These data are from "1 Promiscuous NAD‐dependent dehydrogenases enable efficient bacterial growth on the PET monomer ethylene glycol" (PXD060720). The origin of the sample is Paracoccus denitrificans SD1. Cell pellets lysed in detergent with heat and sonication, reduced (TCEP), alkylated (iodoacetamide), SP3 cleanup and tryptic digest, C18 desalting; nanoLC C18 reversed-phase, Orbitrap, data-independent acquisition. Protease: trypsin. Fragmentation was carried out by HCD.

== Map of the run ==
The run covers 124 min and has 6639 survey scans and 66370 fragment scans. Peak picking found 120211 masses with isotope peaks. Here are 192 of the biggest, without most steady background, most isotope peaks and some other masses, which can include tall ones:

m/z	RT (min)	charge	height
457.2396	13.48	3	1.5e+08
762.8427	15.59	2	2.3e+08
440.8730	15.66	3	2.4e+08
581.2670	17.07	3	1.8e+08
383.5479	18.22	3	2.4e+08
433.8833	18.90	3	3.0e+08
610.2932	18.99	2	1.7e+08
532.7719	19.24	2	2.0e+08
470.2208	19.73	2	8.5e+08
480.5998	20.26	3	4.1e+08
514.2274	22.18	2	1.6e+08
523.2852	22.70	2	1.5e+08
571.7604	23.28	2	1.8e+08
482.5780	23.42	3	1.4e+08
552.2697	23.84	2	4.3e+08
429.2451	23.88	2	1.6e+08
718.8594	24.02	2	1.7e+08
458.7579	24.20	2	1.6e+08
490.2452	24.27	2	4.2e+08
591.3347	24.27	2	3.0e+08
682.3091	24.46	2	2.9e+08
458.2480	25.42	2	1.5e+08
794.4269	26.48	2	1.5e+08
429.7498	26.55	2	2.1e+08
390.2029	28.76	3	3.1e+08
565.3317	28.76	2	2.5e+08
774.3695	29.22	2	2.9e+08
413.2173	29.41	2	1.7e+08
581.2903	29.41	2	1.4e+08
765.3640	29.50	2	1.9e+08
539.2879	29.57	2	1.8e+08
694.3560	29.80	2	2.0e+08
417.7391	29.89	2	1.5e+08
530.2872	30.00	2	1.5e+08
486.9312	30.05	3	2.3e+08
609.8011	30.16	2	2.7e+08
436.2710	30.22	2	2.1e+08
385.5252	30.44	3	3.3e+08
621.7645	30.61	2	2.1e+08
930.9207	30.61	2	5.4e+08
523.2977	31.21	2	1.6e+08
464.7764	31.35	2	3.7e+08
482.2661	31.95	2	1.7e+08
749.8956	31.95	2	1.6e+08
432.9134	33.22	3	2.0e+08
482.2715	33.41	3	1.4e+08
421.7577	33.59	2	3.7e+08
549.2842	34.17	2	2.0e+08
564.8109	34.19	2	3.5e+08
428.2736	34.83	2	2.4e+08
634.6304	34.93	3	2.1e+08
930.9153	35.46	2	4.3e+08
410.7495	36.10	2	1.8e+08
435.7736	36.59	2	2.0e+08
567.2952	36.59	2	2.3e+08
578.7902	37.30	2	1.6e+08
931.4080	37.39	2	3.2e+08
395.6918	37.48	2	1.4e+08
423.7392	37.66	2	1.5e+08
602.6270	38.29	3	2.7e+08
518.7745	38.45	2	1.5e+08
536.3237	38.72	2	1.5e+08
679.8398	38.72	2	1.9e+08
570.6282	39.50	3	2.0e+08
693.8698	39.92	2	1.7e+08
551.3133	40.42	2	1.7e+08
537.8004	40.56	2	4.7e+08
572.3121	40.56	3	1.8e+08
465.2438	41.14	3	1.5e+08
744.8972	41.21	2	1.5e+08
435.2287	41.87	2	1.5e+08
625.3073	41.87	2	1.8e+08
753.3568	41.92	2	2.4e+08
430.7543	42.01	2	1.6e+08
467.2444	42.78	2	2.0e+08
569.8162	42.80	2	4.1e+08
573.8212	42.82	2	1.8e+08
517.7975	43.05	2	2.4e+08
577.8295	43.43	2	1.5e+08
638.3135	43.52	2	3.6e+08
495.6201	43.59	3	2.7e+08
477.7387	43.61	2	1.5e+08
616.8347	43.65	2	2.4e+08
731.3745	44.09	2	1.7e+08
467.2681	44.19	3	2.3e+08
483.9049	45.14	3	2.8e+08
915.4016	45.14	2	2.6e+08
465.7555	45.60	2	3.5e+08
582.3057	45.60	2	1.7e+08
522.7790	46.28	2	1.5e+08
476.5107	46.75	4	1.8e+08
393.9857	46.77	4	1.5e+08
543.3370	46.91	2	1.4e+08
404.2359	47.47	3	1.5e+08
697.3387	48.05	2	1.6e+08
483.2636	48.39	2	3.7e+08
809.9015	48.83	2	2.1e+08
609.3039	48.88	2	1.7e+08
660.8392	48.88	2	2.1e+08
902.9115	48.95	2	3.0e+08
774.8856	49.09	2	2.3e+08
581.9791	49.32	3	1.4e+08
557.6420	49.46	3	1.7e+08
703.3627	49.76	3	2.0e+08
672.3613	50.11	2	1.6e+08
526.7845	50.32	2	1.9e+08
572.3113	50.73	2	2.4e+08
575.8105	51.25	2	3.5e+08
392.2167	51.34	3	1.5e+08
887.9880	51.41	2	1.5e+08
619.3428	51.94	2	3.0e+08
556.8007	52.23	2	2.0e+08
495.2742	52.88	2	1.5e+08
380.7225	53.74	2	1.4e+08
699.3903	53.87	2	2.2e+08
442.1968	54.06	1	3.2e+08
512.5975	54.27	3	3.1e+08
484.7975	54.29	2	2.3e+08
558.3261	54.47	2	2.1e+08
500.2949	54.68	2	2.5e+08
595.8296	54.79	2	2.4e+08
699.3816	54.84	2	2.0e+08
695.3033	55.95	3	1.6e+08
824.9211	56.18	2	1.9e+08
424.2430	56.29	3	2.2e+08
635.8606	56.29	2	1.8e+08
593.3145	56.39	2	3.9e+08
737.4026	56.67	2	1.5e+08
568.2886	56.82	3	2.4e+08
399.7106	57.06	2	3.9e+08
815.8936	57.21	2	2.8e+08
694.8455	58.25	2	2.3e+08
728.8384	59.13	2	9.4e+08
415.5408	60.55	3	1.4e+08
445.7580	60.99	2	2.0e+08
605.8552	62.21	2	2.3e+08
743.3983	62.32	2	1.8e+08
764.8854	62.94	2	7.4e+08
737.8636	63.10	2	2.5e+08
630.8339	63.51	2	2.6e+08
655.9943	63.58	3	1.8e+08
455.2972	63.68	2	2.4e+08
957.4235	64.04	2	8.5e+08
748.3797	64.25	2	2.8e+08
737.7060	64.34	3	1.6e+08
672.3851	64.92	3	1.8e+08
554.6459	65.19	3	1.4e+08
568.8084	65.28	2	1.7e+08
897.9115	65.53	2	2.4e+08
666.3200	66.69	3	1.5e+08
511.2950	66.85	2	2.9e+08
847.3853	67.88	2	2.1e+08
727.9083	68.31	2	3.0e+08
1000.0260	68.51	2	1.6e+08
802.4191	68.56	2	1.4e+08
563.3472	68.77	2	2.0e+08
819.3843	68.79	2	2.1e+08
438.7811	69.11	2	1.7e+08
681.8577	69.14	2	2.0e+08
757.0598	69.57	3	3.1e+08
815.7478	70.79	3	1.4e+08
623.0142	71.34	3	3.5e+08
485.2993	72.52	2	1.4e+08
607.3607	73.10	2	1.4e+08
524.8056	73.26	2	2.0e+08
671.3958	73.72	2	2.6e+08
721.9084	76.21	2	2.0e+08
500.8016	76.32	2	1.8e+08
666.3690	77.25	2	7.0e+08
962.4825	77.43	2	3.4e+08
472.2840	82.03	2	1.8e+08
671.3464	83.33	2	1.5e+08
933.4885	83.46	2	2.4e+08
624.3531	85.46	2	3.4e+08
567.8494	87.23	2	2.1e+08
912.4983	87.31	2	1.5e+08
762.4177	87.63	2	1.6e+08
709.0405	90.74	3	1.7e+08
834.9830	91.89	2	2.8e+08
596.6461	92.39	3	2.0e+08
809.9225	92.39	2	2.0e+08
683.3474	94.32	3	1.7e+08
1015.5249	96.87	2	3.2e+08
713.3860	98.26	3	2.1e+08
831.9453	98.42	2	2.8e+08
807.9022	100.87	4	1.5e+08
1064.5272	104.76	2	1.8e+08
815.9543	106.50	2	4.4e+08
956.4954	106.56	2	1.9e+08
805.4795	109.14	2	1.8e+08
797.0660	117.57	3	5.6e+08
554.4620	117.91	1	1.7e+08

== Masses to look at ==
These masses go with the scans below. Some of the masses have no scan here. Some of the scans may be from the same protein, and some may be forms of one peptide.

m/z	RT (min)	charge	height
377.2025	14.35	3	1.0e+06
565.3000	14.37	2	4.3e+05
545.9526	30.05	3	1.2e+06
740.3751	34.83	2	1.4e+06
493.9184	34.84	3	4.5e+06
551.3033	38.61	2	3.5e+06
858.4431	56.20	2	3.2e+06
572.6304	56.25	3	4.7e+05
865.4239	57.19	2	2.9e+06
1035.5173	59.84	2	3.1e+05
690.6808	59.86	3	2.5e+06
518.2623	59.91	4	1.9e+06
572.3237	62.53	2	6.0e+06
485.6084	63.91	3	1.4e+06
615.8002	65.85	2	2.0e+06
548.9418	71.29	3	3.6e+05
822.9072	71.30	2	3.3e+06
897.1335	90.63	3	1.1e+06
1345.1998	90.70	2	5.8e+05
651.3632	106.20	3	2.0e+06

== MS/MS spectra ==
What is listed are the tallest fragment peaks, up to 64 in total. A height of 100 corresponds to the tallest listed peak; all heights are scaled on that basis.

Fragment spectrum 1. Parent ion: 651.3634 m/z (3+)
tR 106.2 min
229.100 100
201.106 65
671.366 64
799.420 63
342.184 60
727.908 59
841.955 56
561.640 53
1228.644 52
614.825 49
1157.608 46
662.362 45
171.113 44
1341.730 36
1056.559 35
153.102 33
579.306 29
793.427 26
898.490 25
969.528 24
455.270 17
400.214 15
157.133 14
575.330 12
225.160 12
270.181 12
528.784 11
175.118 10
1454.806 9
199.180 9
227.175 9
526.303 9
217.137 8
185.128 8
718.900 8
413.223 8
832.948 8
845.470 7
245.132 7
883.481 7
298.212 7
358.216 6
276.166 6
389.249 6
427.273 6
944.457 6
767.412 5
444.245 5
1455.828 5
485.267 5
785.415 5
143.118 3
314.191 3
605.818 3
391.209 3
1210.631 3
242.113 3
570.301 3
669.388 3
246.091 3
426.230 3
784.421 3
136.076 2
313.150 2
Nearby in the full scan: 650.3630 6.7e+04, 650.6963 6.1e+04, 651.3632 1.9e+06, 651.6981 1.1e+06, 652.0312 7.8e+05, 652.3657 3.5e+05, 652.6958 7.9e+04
Putative peptide: IGVPMILATSAVHSWLTR (confidence 0.99)
Protein: Glutamate synthase [NADPH] large chain (Pden_0488, A1AZA6)
Labelled peaks:
175.118	y1
276.166	y2
389.249	y3
575.330	y4
662.362	y5
799.420	y6
400.214	y6^2
898.490	y7
969.528	y8
485.267	y8^2
1056.559	y9
528.784	y9^2
1157.608	y10
579.306	y10^2
1228.644	y11
614.825	y11^2
1341.730	y12
671.366	y12^2
1454.806	y13
727.908	y13^2
793.427	y14^2
841.955	y15^2
561.640	y15^3
171.113	b2
270.181	b3
391.209	y6-18^2
570.301	y10-18^2
1210.631	y11-18
605.818	y11-18^2
718.900	y13-18^2
784.421	y14-18^2
832.948	y15-18^2
153.102	b2-18
143.118	a2
157.133	LA-28 internal
185.128	LA internal
199.180	IL-28 internal
201.106	PM-28 internal
217.137	MI-28 internal
227.175	IL internal
229.100	PM internal
245.132	MI internal
298.212	ILA internal
342.184	PMI internal
358.216	MIL internal
455.270	PMIL internal
526.303	PMILA internal

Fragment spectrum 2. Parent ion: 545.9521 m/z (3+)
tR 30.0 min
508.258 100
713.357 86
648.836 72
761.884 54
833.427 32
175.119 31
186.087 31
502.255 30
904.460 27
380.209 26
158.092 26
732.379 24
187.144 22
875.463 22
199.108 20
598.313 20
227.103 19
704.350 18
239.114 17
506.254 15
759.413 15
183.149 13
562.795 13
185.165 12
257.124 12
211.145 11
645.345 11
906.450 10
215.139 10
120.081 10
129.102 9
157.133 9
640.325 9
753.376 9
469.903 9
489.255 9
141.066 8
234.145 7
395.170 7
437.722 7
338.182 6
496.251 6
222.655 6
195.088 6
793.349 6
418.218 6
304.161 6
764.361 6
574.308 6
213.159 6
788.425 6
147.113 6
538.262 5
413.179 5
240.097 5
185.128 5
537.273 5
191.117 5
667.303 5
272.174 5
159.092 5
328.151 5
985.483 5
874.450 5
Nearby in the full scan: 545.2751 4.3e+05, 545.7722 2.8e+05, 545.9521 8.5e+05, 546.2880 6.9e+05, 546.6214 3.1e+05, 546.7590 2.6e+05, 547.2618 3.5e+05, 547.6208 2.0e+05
Putative peptide: LPETALHDGEELRR (confidence 0.99)
Protein: Glutamate synthase [NADPH] large chain (Pden_0488, A1AZA6)
Labelled peaks:
175.119	y1
222.655	y3^2
759.413	y6
380.209	y6^2
437.722	y7^2
506.254	y8^2
562.795	y9^2
598.313	y10^2
648.836	y11^2
713.357	y12^2
761.884	y13^2
508.258	y13^3
211.145	b2
158.092	y1-17
640.325	y11-17^2
704.350	y12-18^2
753.376	y13-17^2
183.149	a2
157.133	AL-28 internal
185.128	AL internal
199.108	PE-28 internal
227.103	PE internal
328.151	PET internal
Probably mixed in: NAATSGVAGWR/2 at m/z 545.27, with b2 186.087, b3 257.124, y3 418.218, y4 489.255, y6 645.345, y7 732.379, y8 833.427, y9 904.460

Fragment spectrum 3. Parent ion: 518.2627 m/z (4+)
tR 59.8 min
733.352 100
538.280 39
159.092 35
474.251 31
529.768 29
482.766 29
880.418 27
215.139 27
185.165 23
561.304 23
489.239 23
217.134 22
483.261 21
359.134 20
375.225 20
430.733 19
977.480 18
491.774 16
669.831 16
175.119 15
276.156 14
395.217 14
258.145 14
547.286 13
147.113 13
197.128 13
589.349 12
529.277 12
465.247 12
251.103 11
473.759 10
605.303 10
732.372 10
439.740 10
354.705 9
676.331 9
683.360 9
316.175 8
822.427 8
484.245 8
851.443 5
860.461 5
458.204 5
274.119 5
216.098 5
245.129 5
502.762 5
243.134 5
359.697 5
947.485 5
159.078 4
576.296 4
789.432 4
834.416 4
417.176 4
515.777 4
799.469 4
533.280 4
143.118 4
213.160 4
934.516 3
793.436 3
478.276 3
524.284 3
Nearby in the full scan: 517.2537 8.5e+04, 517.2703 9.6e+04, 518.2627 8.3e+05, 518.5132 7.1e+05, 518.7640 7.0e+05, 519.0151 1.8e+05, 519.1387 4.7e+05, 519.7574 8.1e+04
Putative peptide: EIKDHLAASQPFGDWVEK (confidence 0.99)
Protein: Glutamate synthase [NADPH] large chain (Pden_0488, A1AZA6)
Labelled peaks:
147.113	y1
276.156	y2
375.225	y3
561.304	y4
676.331	y5
733.352	y6
880.418	y7
977.480	y8
489.239	y8^2
243.134	b2
439.740	b8^2
483.261	b9^2
547.286	b10^2
258.145	y2-18
605.303	b5-18
359.697	b6-18^2
789.432	b7-18
395.217	b7-18^2
860.461	b8-18
430.733	b8-18^2
474.251	b9-18^2
538.280	b10-18^2
215.139	a2
159.078	AS internal
216.098	SQ internal
217.134	PF-28 internal
245.129	PF internal
359.134	GDW internal
417.176	PFGD internal
458.204	GDWV internal
159.092	imm(W)

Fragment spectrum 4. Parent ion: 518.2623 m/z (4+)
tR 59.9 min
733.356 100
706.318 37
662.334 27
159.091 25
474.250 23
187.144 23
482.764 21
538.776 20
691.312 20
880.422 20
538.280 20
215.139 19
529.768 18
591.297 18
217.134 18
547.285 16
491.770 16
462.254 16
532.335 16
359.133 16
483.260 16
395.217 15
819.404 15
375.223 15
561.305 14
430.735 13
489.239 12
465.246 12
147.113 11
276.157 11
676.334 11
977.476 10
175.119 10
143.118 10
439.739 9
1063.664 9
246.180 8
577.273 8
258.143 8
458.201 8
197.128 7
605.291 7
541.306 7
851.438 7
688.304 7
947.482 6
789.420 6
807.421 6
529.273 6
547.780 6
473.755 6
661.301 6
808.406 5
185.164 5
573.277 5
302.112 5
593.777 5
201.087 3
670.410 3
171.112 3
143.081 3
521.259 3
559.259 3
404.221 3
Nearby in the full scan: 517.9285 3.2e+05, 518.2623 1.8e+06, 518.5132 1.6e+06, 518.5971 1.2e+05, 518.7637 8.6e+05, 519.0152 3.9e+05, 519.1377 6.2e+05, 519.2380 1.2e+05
The same precursor as scan 3 and at about the same time. Recurring here: scan 3's y2, y3, y4, y5, y6, y7, y8 and y8^2.
Putative peptide: EIKDHLAASQPFGDWVEK (confidence 0.99)
Protein: Glutamate synthase [NADPH] large chain (Pden_0488, A1AZA6)
Labelled peaks:
147.113	y1
276.157	y2
375.223	y3
561.305	y4
676.334	y5
733.356	y6
880.422	y7
977.476	y8
489.239	y8^2
807.421	b7
404.221	b7^2
439.739	b8^2
483.260	b9^2
547.285	b10^2
258.143	y2-18
789.420	b7-18
395.217	b7-18^2
430.735	b8-18^2
947.482	b9-18
474.250	b9-18^2
538.280	b10-18^2
538.776	b10-17^2
215.139	a2
143.081	AA internal
302.112	DW internal
359.133	GDW internal
458.201	GDWV internal
159.091	imm(W)
Probably mixed in: KFWDEIAAESEVK/3 at m/z 517.93, with y2 246.180, b3 462.254, b4 577.273, y5 591.297, y6 662.334, b5 706.318, b6 819.404

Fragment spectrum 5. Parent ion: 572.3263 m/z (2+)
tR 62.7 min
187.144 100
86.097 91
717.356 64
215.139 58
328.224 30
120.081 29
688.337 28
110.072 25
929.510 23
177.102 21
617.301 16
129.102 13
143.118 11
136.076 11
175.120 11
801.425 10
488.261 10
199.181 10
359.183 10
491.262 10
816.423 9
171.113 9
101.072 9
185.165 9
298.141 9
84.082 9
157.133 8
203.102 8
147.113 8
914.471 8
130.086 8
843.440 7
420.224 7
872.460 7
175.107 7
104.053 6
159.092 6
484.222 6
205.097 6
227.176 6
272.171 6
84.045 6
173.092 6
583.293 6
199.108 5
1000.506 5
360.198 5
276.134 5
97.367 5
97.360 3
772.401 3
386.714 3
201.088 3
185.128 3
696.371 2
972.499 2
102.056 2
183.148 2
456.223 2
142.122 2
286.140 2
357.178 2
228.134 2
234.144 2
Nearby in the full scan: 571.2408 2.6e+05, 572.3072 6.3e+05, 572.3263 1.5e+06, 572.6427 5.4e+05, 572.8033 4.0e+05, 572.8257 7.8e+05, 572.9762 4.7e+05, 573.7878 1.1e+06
Putative peptide: TILVPEAWSK (confidence 0.99)
Protein: Glutamate synthase [NADPH] large chain (Pden_0488, A1AZA6)
Labelled peaks:
147.113	y1
234.144	y2
420.224	y3
491.262	y4
717.356	y6
359.183	y6^2
816.423	y7
929.510	y8
215.139	b2
328.224	b3
129.102	y1-18
130.086	y1-17
187.144	a2
173.092	EA-28 internal
199.181	IL-28 internal
201.088	EA internal
227.176	IL internal
298.141	PEA internal
484.222	PEAW internal
84.045	imm(E-18)
84.082	imm(K-17)
86.097	imm(L/I)
102.056	imm(E)
159.092	imm(W)

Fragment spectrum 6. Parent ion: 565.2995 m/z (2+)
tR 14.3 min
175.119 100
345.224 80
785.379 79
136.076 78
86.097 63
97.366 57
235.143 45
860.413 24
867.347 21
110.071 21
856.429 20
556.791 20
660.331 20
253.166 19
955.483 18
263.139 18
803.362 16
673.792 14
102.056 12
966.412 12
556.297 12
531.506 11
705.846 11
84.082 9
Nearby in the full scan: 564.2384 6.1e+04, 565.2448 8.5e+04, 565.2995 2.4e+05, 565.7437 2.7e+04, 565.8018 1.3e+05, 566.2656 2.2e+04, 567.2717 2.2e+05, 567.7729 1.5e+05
Putative peptide: IRAEAEDAVR (confidence 0.99)
Protein: Glutamate synthase [NADPH] large chain (Pden_0488, A1AZA6)
Labelled peaks:
175.119	y1
345.224	y3
660.331	y6
860.413	y8
785.379	b7
955.483	b9
253.166	b2-17
556.297	precursor-18^2
556.791	precursor-17^2
86.097	imm(L/I)
102.056	imm(E)

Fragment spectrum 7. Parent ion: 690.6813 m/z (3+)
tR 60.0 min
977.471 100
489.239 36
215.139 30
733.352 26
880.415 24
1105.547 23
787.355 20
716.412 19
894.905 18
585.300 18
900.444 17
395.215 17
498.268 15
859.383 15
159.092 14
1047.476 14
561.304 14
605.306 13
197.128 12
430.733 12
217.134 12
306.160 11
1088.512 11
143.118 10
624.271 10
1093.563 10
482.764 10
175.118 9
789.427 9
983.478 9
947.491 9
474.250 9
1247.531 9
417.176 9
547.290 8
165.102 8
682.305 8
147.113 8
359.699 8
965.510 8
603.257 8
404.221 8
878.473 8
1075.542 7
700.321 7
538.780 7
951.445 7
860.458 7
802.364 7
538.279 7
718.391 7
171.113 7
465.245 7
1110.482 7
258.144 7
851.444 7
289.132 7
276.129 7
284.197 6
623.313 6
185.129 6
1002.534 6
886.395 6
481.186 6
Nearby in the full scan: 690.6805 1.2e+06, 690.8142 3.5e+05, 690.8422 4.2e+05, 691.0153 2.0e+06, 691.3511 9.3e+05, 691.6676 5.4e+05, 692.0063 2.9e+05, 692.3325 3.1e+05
Same neutral mass as scan 3, in a different charge state and at about the same time. Shared peaks include that scan's b10^2, y1, y4, y6, y7, y8 and y8^2.
Putative peptide: EIKDHLAASQPFGDWVEK (confidence 0.99)
Protein: Glutamate synthase [NADPH] large chain (Pden_0488, A1AZA6)
Labelled peaks:
147.113	y1
561.304	y4
733.352	y6
880.415	y7
977.471	y8
489.239	y8^2
623.313	b5
404.221	b7^2
878.473	b8
965.510	b9
1093.563	b10
547.290	b10^2
258.144	y2-18
1088.512	y9-17
605.306	b5-18
718.391	b6-18
359.699	b6-18^2
789.427	b7-18
395.215	b7-18^2
860.458	b8-18
430.733	b8-18^2
947.491	b9-18
474.250	b9-18^2
538.279	b10-18^2
215.139	a2
185.129	LA internal
417.176	PFGD internal
603.257	PFGDW internal
159.092	imm(W)
538.780	b10-18^2 iso1

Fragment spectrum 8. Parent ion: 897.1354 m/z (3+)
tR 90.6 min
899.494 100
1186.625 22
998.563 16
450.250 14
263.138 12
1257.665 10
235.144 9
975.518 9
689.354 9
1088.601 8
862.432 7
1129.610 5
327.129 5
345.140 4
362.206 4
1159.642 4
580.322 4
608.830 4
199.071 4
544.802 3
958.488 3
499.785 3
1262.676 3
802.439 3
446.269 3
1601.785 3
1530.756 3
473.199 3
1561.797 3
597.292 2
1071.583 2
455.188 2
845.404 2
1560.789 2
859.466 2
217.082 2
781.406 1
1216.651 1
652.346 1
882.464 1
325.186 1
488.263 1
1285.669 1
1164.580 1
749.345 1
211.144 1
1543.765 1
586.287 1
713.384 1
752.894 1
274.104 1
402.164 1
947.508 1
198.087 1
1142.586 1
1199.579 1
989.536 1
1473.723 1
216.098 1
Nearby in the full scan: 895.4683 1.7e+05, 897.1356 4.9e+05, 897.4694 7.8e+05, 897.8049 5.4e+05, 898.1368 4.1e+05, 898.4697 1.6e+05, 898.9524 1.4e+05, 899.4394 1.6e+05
Putative peptide: YVVTGDNLLIAGSEAGMVPINETAVR (confidence 0.99)
Protein: Glutamate synthase [NADPH] large chain (Pden_0488, A1AZA6)
Labelled peaks:
446.269	y4
689.354	y6
802.439	y7
899.494	y8
450.250	y8^2
998.563	y9
499.785	y9^2
1129.610	y10
1186.625	y11
1257.665	y12
1473.723	y14
1530.756	y15
1601.785	y16
1164.580	y23^2
263.138	b2
362.206	b3
749.345	b7
862.432	b8
975.518	b9
1088.601	b10
1159.642	b11
1216.651	b12
1560.789	b16
882.464	y8-17
845.404	b8-17
958.488	b9-17
1071.583	b10-17
1285.669	b13-18
1543.765	b16-17
235.144	a2
198.087	AGS-18 internal
199.071	SE-18 internal
211.144	PI internal
216.098	AGS internal
217.082	SE internal
274.104	TGD internal
325.186	PIN internal
327.129	NET-18 internal
345.140	NET internal
1561.797	b16 iso1

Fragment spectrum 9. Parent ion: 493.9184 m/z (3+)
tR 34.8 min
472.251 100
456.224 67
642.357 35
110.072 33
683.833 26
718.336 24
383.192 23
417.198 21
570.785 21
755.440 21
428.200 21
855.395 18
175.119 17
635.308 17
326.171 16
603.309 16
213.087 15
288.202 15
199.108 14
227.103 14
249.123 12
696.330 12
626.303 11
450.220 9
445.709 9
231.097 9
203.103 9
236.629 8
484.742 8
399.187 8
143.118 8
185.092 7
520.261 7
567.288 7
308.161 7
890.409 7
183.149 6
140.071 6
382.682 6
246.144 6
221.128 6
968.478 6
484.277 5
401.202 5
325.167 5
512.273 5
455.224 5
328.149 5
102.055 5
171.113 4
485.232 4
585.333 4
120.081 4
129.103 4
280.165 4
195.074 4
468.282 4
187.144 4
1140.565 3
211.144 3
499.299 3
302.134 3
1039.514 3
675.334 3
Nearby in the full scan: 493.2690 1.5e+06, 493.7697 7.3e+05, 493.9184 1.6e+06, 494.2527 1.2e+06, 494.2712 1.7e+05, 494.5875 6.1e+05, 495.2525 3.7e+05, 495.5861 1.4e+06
Relative to scan 2, the neutral mass is about 156.10 Da lighter. Recurring here: scan 2's b2 and y1. Moved by the same mass, divided by the ion's charge: scan 2's y6 to 603.309 (y5 here), y8^2 to 428.200 (y7^2 here), y9^2 to 484.742 (y8^2 here), y10^2 to 520.261 (y9^2 here), y11^2 to 570.785 (y10^2 here).
Putative peptide: LPETALHDGEELR (confidence 0.99)
Protein: Glutamate synthase [NADPH] large chain (Pden_0488, A1AZA6)
Labelled peaks:
175.119	y1
288.202	y2
603.309	y5
718.336	y6
855.395	y7
428.200	y7^2
968.478	y8
484.742	y8^2
1039.514	y9
520.261	y9^2
1140.565	y10
570.785	y10^2
635.308	y11^2
683.833	y12^2
456.224	y12^3
211.144	b2
512.273	b5
626.303	y11-18^2
183.149	a2
484.277	a5
302.134	ETA internal
328.149	PET internal
399.187	PETA internal
102.055	imm(E)
110.072	imm(H)
Probably mixed in: ETLGIPAER/2 at m/z 493.27, with b2 231.097, b4 401.202, y4 472.251, y5 585.333, y6 642.357, y7 755.440

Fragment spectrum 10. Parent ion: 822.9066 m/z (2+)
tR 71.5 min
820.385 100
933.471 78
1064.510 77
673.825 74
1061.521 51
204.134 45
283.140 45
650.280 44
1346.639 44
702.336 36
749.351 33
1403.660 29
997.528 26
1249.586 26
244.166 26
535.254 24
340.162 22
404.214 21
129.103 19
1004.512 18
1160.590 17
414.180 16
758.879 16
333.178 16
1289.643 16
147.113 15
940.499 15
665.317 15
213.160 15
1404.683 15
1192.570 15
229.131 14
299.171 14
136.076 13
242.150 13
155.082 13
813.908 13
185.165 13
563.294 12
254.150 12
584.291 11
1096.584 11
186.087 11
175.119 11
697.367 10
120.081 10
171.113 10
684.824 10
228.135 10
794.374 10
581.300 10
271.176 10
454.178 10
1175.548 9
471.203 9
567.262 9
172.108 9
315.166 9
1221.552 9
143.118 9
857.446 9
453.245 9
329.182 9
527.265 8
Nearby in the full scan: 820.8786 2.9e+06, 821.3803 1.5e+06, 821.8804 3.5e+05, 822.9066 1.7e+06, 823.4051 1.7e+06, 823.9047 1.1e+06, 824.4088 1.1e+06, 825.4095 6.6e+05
Putative peptide: GALGPGQMIAVDMAEGK (confidence 0.99)
Protein: Glutamate synthase [NADPH] large chain (Pden_0488, A1AZA6)
Labelled peaks:
147.113	y1
204.134	y2
333.178	y3
404.214	y4
535.254	y5
650.280	y6
749.351	y7
820.385	y8
933.471	y9
1064.510	y10
1192.570	y11
1249.586	y12
1346.639	y13
673.825	y13^2
1403.660	y14
702.336	y14^2
758.879	y15^2
242.150	b3
299.171	b4
453.245	b6
581.300	b7
129.103	y1-18
315.166	y3-18
1175.548	y11-17
665.317	y13-17^2
563.294	b7-18
271.176	a4
813.908	precursor-18^2
143.118	LG-28 internal
155.082	GP internal
171.113	LG internal
186.087	GQ internal
283.140	PGQ internal
340.162	GPGQ internal
414.180	PGQM internal
527.265	PGQMI internal

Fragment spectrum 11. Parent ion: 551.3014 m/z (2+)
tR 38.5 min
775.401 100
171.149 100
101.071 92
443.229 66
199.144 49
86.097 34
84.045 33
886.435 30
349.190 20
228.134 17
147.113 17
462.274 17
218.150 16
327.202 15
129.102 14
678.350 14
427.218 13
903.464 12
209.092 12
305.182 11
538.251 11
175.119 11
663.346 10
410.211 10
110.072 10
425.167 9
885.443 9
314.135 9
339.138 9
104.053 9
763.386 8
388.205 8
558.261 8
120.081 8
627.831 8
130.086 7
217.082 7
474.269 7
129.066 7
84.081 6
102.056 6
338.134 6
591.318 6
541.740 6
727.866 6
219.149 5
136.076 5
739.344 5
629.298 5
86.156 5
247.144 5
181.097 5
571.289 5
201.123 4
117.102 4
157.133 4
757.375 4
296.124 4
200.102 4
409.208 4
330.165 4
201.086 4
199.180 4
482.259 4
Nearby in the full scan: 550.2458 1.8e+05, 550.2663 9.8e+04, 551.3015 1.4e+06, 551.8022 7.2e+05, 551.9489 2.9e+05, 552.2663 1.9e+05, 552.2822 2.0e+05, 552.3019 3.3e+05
Putative peptide: VVQPSELMAK (confidence 0.99)
Protein: Glutamate synthase [NADPH] large chain (Pden_0488, A1AZA6)
Labelled peaks:
147.113	y1
218.150	y2
349.190	y3
462.274	y4
591.318	y5
678.350	y6
775.401	y7
388.205	y7^2
903.464	y8
199.144	b2
327.202	b3
129.102	y1-18
130.086	y1-17
201.123	y2-17
885.443	y8-18
886.435	y8-17
443.229	y8-18^2
171.149	a2
217.082	SE internal
228.134	VQ internal
296.124	PSE-18 internal
314.135	PSE internal
330.165	SEL internal
427.218	PSEL internal
558.261	PSELM internal
629.298	PSELMA internal
84.045	imm(E-18)
84.081	imm(K-17)
86.097	imm(L/I)
101.071	imm(Q)
102.056	imm(E)
104.053	imm(M)

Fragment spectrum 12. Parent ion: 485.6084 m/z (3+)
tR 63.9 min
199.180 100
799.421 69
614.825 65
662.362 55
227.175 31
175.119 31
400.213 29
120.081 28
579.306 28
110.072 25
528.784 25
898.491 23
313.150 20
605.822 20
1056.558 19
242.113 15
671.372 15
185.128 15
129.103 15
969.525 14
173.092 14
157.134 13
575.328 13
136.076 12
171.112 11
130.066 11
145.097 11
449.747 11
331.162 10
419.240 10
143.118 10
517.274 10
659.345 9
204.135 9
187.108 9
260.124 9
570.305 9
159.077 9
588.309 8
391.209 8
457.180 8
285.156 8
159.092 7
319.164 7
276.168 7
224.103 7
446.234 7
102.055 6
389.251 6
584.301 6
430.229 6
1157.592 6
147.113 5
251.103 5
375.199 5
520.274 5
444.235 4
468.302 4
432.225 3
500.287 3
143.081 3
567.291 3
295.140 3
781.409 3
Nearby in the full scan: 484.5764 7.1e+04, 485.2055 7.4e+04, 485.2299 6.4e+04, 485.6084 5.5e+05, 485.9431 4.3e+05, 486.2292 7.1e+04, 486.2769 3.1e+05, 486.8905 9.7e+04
Compared with scan 1, the neutral mass is about 497.26 Da lighter. Shared peaks include that scan's y7, y8, y9, y9^2, y10, y10^2, y11^2 and y12^2.
Putative peptide: ILATSAVHSWLTR (confidence 0.99)
Protein: Glutamate synthase [NADPH] large chain (Pden_0488, A1AZA6)
Labelled peaks:
175.119	y1
276.168	y2
389.251	y3
575.328	y4
662.362	y5
799.421	y6
400.213	y6^2
898.491	y7
449.747	y7^2
969.525	y8
1056.558	y9
528.784	y9^2
1157.592	y10
579.306	y10^2
614.825	y11^2
671.372	y12^2
227.175	b2
781.409	y6-18
391.209	y6-18^2
520.274	y9-17^2
570.305	y10-18^2
605.822	y11-18^2
199.180	a2
143.118	AV-28 internal
145.097	AT-28 internal
157.134	LA-28 internal
159.077	SA internal
171.112	AV internal
173.092	AT internal
185.128	LA internal
242.113	ATS-18 internal
260.124	ATS internal
331.162	ATSA internal
110.072	imm(H)
159.092	imm(W)

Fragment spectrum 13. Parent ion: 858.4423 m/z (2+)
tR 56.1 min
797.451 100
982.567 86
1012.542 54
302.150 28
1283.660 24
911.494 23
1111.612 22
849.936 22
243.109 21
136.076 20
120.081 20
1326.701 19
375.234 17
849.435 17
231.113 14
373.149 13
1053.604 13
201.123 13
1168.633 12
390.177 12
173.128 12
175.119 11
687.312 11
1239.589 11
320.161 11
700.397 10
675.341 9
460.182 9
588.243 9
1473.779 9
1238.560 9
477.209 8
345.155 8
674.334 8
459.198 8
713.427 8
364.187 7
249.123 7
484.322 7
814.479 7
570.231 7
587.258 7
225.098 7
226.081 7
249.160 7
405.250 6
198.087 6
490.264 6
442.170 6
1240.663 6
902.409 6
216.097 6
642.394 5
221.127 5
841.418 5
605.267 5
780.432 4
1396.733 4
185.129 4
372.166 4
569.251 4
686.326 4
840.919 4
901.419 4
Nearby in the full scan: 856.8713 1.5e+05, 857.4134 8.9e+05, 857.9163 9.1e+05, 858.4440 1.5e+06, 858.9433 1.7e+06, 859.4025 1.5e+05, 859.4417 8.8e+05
Putative peptide: QNFSQVTNPPIDSLR (confidence 0.99)
Protein: Glutamate synthase [NADPH] large chain (Pden_0488, A1AZA6)
Labelled peaks:
175.119	y1
375.234	y3
490.264	y4
700.397	y6
797.451	y7
911.494	y8
1012.542	y9
1111.612	y10
1326.701	y12
1473.779	y13
243.109	b2
390.177	b3
477.209	b4
605.267	b5
780.432	y7-17
225.098	b2-18
226.081	b2-17
372.166	b3-18
373.149	b3-17
459.198	b4-18
460.182	b4-17
587.258	b5-18
588.243	b5-17
686.326	b6-18
687.312	b6-17
901.419	b8-18
902.409	b8-17
849.435	precursor-18^2
173.128	VT-28 internal
198.087	SQ-18 internal
201.123	VT internal
216.097	SQ internal
120.081	imm(F)
849.936	precursor-18^2 iso1

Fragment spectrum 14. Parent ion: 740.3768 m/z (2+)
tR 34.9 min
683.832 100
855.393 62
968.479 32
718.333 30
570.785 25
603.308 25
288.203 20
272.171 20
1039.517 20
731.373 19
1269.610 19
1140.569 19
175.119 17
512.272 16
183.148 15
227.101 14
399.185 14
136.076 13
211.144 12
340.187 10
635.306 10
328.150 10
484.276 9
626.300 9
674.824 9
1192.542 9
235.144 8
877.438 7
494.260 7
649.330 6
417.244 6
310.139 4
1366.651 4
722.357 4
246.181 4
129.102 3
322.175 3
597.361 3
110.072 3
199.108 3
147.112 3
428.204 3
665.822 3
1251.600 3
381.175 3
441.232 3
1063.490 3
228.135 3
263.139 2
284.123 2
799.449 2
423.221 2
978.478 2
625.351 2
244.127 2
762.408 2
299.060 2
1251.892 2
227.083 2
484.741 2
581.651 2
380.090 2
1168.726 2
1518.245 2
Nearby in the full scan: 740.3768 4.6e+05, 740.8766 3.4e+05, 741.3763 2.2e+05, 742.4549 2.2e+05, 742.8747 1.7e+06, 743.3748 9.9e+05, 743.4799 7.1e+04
The same neutral mass as scan 9, at another charge and at about the same time. The peaks in common include that scan's y7^2, y8, y8^2, y9, y10, y10^2, y11^2 and y12^2.
Putative peptide: LPETALHDGEELR (confidence 0.99)
Protein: Glutamate synthase [NADPH] large chain (Pden_0488, A1AZA6)
Labelled peaks:
175.119	y1
288.203	y2
417.244	y3
603.308	y5
718.333	y6
855.393	y7
428.204	y7^2
968.479	y8
484.741	y8^2
1039.517	y9
1140.569	y10
570.785	y10^2
1269.610	y11
635.306	y11^2
1366.651	y12
683.832	y12^2
211.144	b2
340.187	b3
441.232	b4
512.272	b5
625.351	b6
762.408	b7
877.438	b8
1063.490	b10
1192.542	b11
1251.600	y11-18
626.300	y11-18^2
674.824	y12-18^2
322.175	b3-18
423.221	b4-18
494.260	b5-18
183.148	a2
484.276	a5
597.361	a6
731.373	precursor-18^2
199.108	PE-28 internal
227.101	PE internal
310.139	PET-18 internal
328.150	PET internal
399.185	PETA internal
649.330	PETALH internal
110.072	imm(H)

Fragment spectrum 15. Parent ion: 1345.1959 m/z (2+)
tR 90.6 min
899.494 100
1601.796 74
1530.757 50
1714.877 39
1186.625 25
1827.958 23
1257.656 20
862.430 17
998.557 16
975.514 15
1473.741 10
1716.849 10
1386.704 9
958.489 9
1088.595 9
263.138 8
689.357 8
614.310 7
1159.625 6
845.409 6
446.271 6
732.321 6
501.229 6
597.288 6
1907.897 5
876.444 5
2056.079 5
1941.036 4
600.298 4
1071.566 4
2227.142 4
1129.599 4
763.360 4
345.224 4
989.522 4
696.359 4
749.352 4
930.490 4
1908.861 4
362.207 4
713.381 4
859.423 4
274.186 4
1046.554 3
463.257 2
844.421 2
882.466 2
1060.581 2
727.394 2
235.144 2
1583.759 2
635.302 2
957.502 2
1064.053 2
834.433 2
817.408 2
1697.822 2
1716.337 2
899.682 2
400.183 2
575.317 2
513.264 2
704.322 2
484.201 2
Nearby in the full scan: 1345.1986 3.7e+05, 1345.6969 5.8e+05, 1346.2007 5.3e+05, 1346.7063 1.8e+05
Same neutral mass as scan 8, at another charge and at about the same time. Shared peaks include that scan's y8, y9, y10, y11, y12, y14, y15 and y16.
Putative peptide: YVVTGDNLLIAGSEAGMVPINETAVR (confidence 0.99)
Protein: Glutamate synthase [NADPH] large chain (Pden_0488, A1AZA6)
Labelled peaks:
274.186	y2
345.224	y3
446.271	y4
575.317	y5
689.357	y6
899.494	y8
998.557	y9
1129.599	y10
1186.625	y11
1257.656	y12
1386.704	y13
1473.741	y14
1530.757	y15
1601.796	y16
1714.877	y17
1827.958	y18
1941.036	y19
2227.142	y22
263.138	b2
362.207	b3
463.257	b4
635.302	b6
749.352	b7
862.430	b8
975.514	b9
1088.595	b10
1159.625	b11
882.466	y8-17
732.321	b7-17
844.421	b8-18
845.409	b8-17
957.502	b9-18
958.489	b9-17
1071.566	b10-17
235.144	a2
834.433	a8
400.183	GDNL internal

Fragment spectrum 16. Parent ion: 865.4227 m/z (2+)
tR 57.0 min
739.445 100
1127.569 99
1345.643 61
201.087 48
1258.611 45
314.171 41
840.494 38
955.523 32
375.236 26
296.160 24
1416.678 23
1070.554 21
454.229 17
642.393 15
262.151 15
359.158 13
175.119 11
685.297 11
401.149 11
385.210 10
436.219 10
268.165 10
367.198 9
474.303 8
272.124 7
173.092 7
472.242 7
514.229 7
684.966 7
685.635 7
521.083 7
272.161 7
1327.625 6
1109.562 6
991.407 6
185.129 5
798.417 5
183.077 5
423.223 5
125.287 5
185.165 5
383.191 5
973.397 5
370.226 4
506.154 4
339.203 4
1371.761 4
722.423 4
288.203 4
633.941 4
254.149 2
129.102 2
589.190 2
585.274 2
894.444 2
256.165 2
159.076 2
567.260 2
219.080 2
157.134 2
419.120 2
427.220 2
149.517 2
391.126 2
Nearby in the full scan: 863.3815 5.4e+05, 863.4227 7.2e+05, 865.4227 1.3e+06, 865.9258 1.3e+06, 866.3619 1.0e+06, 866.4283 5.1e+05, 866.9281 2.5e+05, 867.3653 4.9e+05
Putative peptide: EALASMGDDTPPAVLSR (confidence 0.99)
Protein: Glutamate synthase [NADPH] large chain (Pden_0488, A1AZA6)
Labelled peaks:
175.119	y1
262.151	y2
375.236	y3
474.303	y4
642.393	y6
739.445	y7
840.494	y8
955.523	y9
1070.554	y10
1127.569	y11
1258.611	y12
1345.643	y13
1416.678	y14
201.087	b2
314.171	b3
385.210	b4
472.242	b5
991.407	b10
722.423	y7-17
1109.562	y11-18
1327.625	y13-18
183.077	b2-18
296.160	b3-18
367.198	b4-18
454.229	b5-18
585.274	b6-18
973.397	b10-18
173.092	a2
157.134	AL-28 internal
159.076	AS internal
185.129	AL internal
219.080	SM internal
254.149	LAS-18 internal
256.165	ALA internal
268.165	PAV internal
272.161	LAS internal
391.126	SMGD internal
419.120	MGDD internal

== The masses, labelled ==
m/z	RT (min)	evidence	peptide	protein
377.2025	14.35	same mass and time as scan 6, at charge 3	IRAEAEDAVR	Glutamate synthase [NADPH] large chain (A1AZA6)
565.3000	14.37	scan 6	IRAEAEDAVR	Glutamate synthase [NADPH] large chain (A1AZA6)
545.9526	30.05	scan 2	LPETALHDGEELRR	Glutamate synthase [NADPH] large chain (A1AZA6)
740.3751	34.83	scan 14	LPETALHDGEELR	Glutamate synthase [NADPH] large chain (A1AZA6)
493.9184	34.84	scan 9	LPETALHDGEELR	Glutamate synthase [NADPH] large chain (A1AZA6)
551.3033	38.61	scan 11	VVQPSELMAK	Glutamate synthase [NADPH] large chain (A1AZA6)
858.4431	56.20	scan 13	QNFSQVTNPPIDSLR	Glutamate synthase [NADPH] large chain (A1AZA6)
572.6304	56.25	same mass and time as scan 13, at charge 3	QNFSQVTNPPIDSLR	Glutamate synthase [NADPH] large chain (A1AZA6)
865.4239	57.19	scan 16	EALASMGDDTPPAVLSR	Glutamate synthase [NADPH] large chain (A1AZA6)
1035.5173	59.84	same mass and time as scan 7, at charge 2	EIKDHLAASQPFGDWVEK	Glutamate synthase [NADPH] large chain (A1AZA6)
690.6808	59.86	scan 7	EIKDHLAASQPFGDWVEK	Glutamate synthase [NADPH] large chain (A1AZA6)
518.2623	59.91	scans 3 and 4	EIKDHLAASQPFGDWVEK	Glutamate synthase [NADPH] large chain (A1AZA6)
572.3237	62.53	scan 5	TILVPEAWSK	Glutamate synthase [NADPH] large chain (A1AZA6)
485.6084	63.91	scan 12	ILATSAVHSWLTR	Glutamate synthase [NADPH] large chain (A1AZA6)
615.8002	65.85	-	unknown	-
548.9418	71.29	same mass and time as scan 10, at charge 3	GALGPGQMIAVDMAEGK	Glutamate synthase [NADPH] large chain (A1AZA6)
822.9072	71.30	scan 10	GALGPGQMIAVDMAEGK	Glutamate synthase [NADPH] large chain (A1AZA6)
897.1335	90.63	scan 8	YVVTGDNLLIAGSEAGMVPINETAVR	Glutamate synthase [NADPH] large chain (A1AZA6)
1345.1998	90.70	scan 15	YVVTGDNLLIAGSEAGMVPINETAVR	Glutamate synthase [NADPH] large chain (A1AZA6)
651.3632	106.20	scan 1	IGVPMILATSAVHSWLTR	Glutamate synthase [NADPH] large chain (A1AZA6)

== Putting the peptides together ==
- Scans 1, 2, 3, 4, 5, 6, 7, 8, 9, 10, 11, 12, 13, 14, 15 and 16: 12 peptides of Glutamate synthase [NADPH] large chain (Pden_0488, A1AZA6). These scans cover residues 331-340, 391-416, 419-435, 441-482, 507-523, 534-548, 622-631 and 649-666 of its 1516 residues.